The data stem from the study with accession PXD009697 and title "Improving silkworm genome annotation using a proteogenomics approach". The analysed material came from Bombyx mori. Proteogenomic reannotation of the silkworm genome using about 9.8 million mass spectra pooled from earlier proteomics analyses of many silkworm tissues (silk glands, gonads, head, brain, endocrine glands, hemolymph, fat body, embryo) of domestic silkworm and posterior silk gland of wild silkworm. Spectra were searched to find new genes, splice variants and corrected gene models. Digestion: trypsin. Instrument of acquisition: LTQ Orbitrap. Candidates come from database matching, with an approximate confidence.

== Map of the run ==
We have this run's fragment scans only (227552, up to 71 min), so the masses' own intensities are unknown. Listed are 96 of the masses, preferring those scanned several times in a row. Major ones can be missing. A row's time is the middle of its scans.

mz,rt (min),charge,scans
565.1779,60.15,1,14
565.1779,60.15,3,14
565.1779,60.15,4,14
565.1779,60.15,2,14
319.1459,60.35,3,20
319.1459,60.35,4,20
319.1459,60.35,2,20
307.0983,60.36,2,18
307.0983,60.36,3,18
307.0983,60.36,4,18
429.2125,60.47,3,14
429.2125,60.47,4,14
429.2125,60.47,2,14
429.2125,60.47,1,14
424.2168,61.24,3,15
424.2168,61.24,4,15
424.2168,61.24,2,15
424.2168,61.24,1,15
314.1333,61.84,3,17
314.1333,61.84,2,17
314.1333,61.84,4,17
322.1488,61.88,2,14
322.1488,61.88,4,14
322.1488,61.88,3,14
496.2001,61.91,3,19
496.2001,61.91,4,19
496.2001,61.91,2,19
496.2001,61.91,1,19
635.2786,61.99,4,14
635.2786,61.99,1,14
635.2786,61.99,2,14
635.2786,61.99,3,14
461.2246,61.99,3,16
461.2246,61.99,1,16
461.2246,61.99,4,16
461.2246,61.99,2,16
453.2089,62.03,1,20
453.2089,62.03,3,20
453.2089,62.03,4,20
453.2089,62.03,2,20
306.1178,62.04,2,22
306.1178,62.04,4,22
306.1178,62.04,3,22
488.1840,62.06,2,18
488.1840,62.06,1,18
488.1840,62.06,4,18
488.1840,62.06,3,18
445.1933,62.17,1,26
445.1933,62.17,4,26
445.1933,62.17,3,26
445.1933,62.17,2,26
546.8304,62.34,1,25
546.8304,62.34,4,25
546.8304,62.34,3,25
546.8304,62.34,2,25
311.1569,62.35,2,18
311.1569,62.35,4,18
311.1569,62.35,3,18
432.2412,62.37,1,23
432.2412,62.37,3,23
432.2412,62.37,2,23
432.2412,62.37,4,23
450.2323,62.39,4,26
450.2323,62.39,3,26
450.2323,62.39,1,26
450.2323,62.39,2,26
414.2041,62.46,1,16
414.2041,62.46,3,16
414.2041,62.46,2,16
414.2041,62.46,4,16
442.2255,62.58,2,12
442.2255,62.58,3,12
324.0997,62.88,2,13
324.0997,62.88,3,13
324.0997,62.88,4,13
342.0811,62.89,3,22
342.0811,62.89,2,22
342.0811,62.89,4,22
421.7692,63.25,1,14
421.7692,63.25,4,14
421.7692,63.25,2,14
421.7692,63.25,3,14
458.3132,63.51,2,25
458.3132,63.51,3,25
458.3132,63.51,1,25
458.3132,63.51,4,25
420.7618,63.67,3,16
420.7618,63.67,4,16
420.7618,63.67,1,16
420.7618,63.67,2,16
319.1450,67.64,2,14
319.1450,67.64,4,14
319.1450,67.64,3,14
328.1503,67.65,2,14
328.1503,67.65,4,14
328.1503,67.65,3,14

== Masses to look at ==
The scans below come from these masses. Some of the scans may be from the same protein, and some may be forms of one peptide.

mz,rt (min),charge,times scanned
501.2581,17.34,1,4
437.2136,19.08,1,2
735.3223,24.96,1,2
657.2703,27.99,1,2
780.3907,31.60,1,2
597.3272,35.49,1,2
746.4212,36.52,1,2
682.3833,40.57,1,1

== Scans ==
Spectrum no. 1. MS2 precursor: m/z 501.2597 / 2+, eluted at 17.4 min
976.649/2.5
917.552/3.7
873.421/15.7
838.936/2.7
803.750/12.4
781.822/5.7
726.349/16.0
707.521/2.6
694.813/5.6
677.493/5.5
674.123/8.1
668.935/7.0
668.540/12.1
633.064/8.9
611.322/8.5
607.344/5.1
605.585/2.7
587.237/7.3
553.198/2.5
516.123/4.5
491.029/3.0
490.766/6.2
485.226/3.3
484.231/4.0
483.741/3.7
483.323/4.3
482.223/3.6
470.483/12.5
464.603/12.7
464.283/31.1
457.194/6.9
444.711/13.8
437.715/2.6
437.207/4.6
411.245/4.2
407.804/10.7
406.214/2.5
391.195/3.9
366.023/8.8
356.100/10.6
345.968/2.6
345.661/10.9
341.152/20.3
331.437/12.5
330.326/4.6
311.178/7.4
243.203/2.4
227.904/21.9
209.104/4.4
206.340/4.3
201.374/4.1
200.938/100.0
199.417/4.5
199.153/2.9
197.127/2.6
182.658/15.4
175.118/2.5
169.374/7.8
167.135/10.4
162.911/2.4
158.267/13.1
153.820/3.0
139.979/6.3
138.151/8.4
Leading candidate: KFN(deam)AEVHR (prob. 0.70)
Protein: Large ribosomal subunit protein uL18 (RpL5, O76190), if the peptide is right
Peaks accounted for: y1 at 175.118; b3 at 391.195; y3 at 411.245; y7²⁺ at 437.207; y5 at 611.322; y6 at 726.349; y7 at 873.421

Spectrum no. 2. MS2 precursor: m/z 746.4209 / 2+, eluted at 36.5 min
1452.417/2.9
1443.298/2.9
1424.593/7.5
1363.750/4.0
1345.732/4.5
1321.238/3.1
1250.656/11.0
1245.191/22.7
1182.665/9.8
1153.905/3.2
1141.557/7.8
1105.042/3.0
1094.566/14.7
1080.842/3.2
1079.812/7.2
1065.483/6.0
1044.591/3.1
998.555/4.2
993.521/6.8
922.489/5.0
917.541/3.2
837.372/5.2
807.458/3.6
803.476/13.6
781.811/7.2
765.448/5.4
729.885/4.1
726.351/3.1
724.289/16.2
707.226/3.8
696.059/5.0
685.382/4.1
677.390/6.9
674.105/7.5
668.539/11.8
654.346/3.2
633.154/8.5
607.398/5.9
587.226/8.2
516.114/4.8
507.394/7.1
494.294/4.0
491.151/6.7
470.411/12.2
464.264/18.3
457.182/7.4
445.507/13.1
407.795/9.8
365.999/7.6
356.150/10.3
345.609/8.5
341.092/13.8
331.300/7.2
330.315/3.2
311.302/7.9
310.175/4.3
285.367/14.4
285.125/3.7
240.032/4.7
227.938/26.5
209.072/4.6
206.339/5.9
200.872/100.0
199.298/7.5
Leading candidate: KLGVTADAIEAIYK (prob. 0.90)
Protein: Large ribosomal subunit protein uL18 (RpL5, O76190)
Peaks accounted for: y2 at 310.175; y4 at 494.294; b7 at 685.382; y7 at 807.458; y8 at 922.489; y9 at 993.521; b10 at 998.555; y10 at 1094.566; b12 at 1182.665; y12 at 1250.656; b13 at 1345.732; y13 at 1363.750

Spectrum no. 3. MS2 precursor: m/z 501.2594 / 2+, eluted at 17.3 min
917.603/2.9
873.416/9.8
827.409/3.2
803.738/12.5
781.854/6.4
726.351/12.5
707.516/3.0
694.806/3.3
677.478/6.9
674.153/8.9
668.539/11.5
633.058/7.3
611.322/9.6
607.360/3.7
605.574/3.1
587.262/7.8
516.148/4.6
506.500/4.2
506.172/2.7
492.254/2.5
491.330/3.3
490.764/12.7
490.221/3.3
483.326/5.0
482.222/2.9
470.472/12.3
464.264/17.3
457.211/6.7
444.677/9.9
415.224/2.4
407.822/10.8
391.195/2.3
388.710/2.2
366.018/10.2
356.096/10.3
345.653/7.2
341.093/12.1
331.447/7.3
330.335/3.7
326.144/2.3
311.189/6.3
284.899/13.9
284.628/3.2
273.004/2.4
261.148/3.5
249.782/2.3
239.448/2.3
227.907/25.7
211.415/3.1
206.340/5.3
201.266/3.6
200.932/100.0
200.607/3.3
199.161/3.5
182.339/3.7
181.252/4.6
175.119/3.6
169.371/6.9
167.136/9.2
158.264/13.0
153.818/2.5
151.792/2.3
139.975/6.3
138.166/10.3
Leading candidate: KFN(deam)AEVHR (prob. 0.40)
Protein: Large ribosomal subunit protein uL18 (RpL5, O76190), if the peptide is right
Peaks accounted for: y1 at 175.119; b3 at 391.195; parent-H2O²⁺ at 492.254; y5 at 611.322; y6 at 726.351; b7 at 827.409; y7 at 873.416

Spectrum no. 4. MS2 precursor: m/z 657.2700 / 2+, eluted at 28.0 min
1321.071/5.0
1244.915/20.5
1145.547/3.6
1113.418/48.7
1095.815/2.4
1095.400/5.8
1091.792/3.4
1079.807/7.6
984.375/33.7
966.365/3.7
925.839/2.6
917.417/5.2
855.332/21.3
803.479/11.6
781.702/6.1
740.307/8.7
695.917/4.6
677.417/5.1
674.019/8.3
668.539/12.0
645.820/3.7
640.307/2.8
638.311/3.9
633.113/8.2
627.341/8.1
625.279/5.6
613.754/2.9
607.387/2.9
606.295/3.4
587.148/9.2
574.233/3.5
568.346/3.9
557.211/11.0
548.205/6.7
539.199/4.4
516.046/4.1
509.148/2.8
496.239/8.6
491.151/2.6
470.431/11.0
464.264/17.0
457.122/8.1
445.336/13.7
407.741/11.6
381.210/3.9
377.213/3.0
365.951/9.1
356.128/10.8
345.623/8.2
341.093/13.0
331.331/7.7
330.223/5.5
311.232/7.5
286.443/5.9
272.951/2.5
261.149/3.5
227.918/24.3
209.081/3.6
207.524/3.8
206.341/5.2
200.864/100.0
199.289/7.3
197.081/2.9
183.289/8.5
Leading candidate: SLEQ(deam)DDEDSFK (prob. 0.99)
Protein: Large ribosomal subunit protein uL18 (RpL5, O76190)
Peaks accounted for: y3 at 381.210; y4 at 496.239; y9-H2O²⁺ at 548.205; y9²⁺ at 557.211; b5 at 574.233; y10²⁺ at 613.754; y5 at 625.279; y6 at 740.307; y7 at 855.332; y8-H2O at 966.365; y8 at 984.375; y9-H2O at 1095.400; y9 at 1113.418

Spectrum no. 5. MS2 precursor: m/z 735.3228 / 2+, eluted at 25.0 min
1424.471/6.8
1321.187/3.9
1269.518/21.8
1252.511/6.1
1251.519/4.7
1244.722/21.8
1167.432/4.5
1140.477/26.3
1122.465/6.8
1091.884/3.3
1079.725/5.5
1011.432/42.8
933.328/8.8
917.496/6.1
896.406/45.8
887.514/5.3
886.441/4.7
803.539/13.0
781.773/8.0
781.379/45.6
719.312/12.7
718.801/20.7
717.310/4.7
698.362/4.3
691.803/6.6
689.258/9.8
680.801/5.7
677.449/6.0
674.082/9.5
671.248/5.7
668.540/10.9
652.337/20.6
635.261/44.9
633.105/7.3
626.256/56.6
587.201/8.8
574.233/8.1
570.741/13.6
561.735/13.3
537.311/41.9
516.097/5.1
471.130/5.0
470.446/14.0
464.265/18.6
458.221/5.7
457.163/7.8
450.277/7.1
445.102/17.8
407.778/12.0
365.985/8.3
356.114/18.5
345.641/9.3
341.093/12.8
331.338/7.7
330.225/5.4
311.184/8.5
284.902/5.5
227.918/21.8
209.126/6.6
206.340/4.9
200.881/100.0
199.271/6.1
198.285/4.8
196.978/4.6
Compared with scan 4, this peptide measures about 156.11 Da heavier. Recurring here: scan 4's b5. Shifted by that mass: that scan's y3 to 537.311 (y4 here), y4 to 652.337 (y5 here), y5 to 781.379 (y6 here), y6 to 896.406 (y7 here), y7 to 1011.432 (y8 here).
Leading candidate: SLEQ(deam)DDEDSFKR (prob. 0.99)
Protein: Large ribosomal subunit protein uL18 (RpL5, O76190)
Peaks accounted for: y3 at 450.277; y4 at 537.311; y9-H2O²⁺ at 561.735; y9²⁺ at 570.741; b5 at 574.233; y10-H2O²⁺ at 626.256; y10²⁺ at 635.261; y5 at 652.337; b6-H2O at 671.248; b6 at 689.258; y11²⁺ at 691.803; y6 at 781.379; y7 at 896.406; b8 at 933.328; y8 at 1011.432; y9-H2O at 1122.465; y9 at 1140.477; b10 at 1167.432; y10 at 1269.518

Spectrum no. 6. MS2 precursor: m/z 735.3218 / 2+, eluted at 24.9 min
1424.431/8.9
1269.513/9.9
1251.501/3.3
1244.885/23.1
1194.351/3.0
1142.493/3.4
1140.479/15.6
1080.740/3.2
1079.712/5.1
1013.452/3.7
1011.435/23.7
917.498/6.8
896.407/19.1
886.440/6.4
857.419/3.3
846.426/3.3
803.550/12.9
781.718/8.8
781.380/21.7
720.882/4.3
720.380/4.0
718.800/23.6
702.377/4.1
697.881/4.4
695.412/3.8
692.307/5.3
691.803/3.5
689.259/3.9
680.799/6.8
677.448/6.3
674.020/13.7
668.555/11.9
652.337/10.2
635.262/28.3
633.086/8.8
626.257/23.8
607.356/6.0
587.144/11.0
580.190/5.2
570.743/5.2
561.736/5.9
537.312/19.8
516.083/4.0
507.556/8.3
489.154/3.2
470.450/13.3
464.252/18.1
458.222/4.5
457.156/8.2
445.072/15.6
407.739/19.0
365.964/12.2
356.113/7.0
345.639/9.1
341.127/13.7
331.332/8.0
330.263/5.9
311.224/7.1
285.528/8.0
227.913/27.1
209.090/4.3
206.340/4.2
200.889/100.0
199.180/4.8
The same precursor as scan 5 and at about the same time. The peaks in common include that scan's y6, y7, y8, y9, y9²⁺, y10, y10²⁺ and y11²⁺.
Leading candidate: SLEQ(deam)DDEDSFKR (prob. 0.99)
Protein: Large ribosomal subunit protein uL18 (RpL5, O76190)
Peaks accounted for: y4 at 537.312; y9-H2O²⁺ at 561.736; y9²⁺ at 570.743; y10-H2O²⁺ at 626.257; y10²⁺ at 635.262; y5 at 652.337; b6 at 689.259; y11²⁺ at 691.803; y11²⁺+i at 692.307; y6 at 781.380; y7 at 896.407; y8 at 1011.435; y9 at 1140.479; y10-H2O at 1251.501; y10 at 1269.513

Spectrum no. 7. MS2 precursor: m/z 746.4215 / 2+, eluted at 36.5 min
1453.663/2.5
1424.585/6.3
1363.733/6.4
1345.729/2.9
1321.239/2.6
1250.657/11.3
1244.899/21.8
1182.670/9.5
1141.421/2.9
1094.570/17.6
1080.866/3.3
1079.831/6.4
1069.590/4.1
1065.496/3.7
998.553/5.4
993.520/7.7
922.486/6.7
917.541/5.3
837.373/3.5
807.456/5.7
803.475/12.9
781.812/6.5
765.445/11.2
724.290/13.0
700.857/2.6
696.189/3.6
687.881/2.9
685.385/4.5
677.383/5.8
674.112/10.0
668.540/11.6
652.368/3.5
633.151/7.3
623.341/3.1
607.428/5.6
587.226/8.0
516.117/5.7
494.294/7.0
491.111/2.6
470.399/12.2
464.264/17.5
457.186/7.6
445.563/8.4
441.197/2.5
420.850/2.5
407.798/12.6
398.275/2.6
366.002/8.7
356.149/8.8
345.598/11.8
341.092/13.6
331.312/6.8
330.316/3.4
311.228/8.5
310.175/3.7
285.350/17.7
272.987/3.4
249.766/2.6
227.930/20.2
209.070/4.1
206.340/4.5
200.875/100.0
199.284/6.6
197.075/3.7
Same precursor as scan 2 and at about the same time. Recurring here: scan 2's y2, y4, y7, y8, y9, y10, y12 and y13.
Leading candidate: KLGVTADAIEAIYK (prob. 0.99)
Protein: Large ribosomal subunit protein uL18 (RpL5, O76190)
Peaks accounted for: y2 at 310.175; b4 at 398.275; y4 at 494.294; y5 at 623.341; b7 at 685.385; y7 at 807.456; y8 at 922.486; y9 at 993.520; b10 at 998.553; b11 at 1069.590; y10 at 1094.570; b12 at 1182.670; y12 at 1250.657; b13 at 1345.729; y13 at 1363.733

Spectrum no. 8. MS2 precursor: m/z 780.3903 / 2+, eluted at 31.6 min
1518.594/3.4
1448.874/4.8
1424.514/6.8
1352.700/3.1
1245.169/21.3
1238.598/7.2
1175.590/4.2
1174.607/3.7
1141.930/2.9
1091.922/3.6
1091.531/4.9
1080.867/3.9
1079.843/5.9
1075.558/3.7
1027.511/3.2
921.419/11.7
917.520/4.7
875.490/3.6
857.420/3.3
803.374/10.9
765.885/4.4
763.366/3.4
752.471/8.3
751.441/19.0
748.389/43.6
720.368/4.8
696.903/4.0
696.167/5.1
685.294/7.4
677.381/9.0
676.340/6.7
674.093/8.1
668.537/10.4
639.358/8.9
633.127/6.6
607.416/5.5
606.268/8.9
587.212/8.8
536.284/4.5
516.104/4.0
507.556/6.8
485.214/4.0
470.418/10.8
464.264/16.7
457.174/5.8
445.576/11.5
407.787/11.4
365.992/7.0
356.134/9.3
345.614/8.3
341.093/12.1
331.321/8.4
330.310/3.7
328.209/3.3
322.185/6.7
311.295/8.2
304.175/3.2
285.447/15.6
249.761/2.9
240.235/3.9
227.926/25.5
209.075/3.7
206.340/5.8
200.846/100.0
Leading candidate: AHIFGLHVAEYM(ox)R (prob. 0.90)
Protein: Large ribosomal subunit protein uL18 (RpL5, O76190)
Peaks accounted for: b3-H2O at 304.175; b3 at 322.185; y3 at 485.214; b6 at 639.358; y11²⁺ at 676.340; y5 at 685.294; y6-CH4SO at 720.368; parent-CH4SO²⁺ at 748.389; y7-CH4SO at 857.420; b8 at 875.490; y7 at 921.419; b10 at 1075.558; y9 at 1091.531; y10 at 1238.598

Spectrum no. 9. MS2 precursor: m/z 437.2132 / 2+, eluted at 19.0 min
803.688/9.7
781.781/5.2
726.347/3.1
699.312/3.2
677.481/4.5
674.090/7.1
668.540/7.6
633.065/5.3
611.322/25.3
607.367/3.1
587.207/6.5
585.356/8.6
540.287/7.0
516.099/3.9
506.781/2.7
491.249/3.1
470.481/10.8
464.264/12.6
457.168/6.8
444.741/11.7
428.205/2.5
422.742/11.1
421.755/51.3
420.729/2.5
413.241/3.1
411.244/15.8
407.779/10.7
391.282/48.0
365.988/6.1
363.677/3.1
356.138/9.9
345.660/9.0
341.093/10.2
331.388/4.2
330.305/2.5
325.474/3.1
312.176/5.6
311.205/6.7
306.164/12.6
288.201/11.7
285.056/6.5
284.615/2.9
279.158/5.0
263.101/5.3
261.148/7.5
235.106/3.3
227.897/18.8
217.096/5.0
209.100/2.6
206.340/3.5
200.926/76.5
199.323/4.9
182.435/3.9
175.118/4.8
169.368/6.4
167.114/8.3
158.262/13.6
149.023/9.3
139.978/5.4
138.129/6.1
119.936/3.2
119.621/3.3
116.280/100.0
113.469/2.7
Leading candidate: FN(deam)AEVHR (prob. 0.90)
Protein: Large ribosomal subunit protein uL18 (RpL5, O76190)
Peaks accounted for: y1 at 175.118; a2 at 235.106; b2 at 263.101; y5²⁺ at 306.164; y2 at 312.176; y6²⁺ at 363.677; y3 at 411.244; parent-H2O²⁺ at 428.205; y4 at 540.287; y5 at 611.322; b6 at 699.312; y6 at 726.347

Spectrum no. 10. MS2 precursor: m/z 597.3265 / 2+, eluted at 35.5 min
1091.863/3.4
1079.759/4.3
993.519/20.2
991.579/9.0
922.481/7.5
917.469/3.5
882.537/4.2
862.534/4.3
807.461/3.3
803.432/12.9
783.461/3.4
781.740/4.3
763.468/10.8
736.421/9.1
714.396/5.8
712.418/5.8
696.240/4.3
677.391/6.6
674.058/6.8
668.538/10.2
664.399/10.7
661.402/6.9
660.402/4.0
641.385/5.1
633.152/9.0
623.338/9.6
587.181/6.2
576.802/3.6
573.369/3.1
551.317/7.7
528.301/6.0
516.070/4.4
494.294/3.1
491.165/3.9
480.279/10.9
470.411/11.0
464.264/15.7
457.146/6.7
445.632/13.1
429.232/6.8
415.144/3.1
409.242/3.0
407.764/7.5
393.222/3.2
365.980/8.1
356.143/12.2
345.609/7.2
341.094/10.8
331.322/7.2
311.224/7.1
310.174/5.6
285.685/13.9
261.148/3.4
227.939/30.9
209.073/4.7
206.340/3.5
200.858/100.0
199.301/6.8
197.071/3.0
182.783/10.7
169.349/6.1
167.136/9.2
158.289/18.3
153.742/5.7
Relative to scan 2, the neutral mass is about 298.19 Da lighter. The peaks in common include scan 2's y2, y4, y7, y8 and y9.
Leading candidate: VTADAIEAIYK (prob. 0.90)
Protein: Large ribosomal subunit protein uL18 (RpL5, O76190)
Peaks accounted for: y2 at 310.174; y4 at 494.294; y5 at 623.338; y6 at 736.421; y7 at 807.461; y8 at 922.481; y9 at 993.519

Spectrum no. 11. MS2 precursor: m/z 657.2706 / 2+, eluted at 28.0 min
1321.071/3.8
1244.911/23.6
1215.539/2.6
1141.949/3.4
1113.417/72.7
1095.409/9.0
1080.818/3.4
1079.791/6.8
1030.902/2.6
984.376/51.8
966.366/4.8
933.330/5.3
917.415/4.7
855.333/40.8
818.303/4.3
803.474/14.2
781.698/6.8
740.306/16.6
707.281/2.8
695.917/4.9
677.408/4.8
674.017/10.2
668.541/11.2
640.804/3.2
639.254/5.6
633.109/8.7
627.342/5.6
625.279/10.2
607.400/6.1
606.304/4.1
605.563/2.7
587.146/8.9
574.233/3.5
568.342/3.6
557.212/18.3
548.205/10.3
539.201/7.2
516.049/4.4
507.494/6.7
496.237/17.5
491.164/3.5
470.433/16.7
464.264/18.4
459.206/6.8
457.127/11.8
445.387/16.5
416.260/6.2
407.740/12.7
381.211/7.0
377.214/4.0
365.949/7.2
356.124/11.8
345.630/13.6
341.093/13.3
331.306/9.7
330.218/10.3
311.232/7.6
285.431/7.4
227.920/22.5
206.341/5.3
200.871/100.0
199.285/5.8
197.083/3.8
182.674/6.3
The same precursor as scan 4 and at about the same time. Shared peaks include scan 4's y3, y4, y5, y6, y7, y8, y9 and y9²⁺.
Leading candidate: SLEQ(deam)DDEDSFK (prob. 0.99)
Protein: Large ribosomal subunit protein uL18 (RpL5, O76190)
Peaks accounted for: y3 at 381.211; b4 at 459.206; y4 at 496.237; y9-H2O²⁺ at 548.205; y9²⁺ at 557.212; b5 at 574.233; y5 at 625.279; y6 at 740.306; b7 at 818.303; y7 at 855.333; b8 at 933.330; y8-H2O at 966.366; y8 at 984.376; y9-H2O at 1095.409; y9 at 1113.417

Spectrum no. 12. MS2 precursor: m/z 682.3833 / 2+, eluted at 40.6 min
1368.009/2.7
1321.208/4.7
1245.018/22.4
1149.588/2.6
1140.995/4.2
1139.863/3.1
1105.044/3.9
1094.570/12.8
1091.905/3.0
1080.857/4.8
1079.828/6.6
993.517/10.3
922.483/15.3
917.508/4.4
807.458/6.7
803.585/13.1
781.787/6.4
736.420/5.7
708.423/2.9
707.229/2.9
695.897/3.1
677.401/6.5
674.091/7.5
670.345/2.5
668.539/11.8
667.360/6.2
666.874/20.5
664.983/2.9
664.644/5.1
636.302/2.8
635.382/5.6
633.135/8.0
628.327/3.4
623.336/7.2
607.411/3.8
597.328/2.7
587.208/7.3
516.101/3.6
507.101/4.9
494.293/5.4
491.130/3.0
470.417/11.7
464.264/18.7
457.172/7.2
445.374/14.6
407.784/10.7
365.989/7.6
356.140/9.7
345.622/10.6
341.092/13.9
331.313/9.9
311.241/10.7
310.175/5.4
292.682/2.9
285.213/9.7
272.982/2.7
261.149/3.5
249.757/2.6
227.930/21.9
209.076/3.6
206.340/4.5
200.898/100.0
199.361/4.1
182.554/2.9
Relative to scan 2, the neutral mass is about 128.08 Da lighter. The peaks in common include scan 2's y2, y4, y7, y8, y9 and y10.
Leading candidate: LGVTADAIEAIYK (prob. 0.90)
Protein: Large ribosomal subunit protein uL18 (RpL5, O76190)
Peaks accounted for: y2 at 310.175; y4 at 494.293; y11²⁺ at 597.328; y5 at 623.336; b7 at 628.327; y6 at 736.420; y7 at 807.458; y8 at 922.483; y9 at 993.517; y10 at 1094.570

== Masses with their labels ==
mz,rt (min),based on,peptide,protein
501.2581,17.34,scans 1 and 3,KFN(deam)AEVHR (uncertain),"RpL5, if the peptide is right"
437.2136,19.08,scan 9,FN(deam)AEVHR,RpL5
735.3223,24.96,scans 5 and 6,SLEQ(deam)DDEDSFKR,RpL5
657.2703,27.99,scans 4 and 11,SLEQ(deam)DDEDSFK,RpL5
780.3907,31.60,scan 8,AHIFGLHVAEYM(ox)R,RpL5
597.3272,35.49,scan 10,VTADAIEAIYK,RpL5
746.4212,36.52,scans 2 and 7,KLGVTADAIEAIYK,RpL5
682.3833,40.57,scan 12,LGVTADAIEAIYK,RpL5

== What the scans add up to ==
- Scans 2, 4, 5, 6, 7, 8, 9, 10, 11 and 12: 7 peptides of Large ribosomal subunit protein uL18 (RpL5, O76190). These scans cover residues 190-221 and 228-241 of its 299 residues. Scans 1 and 3 may belong here too.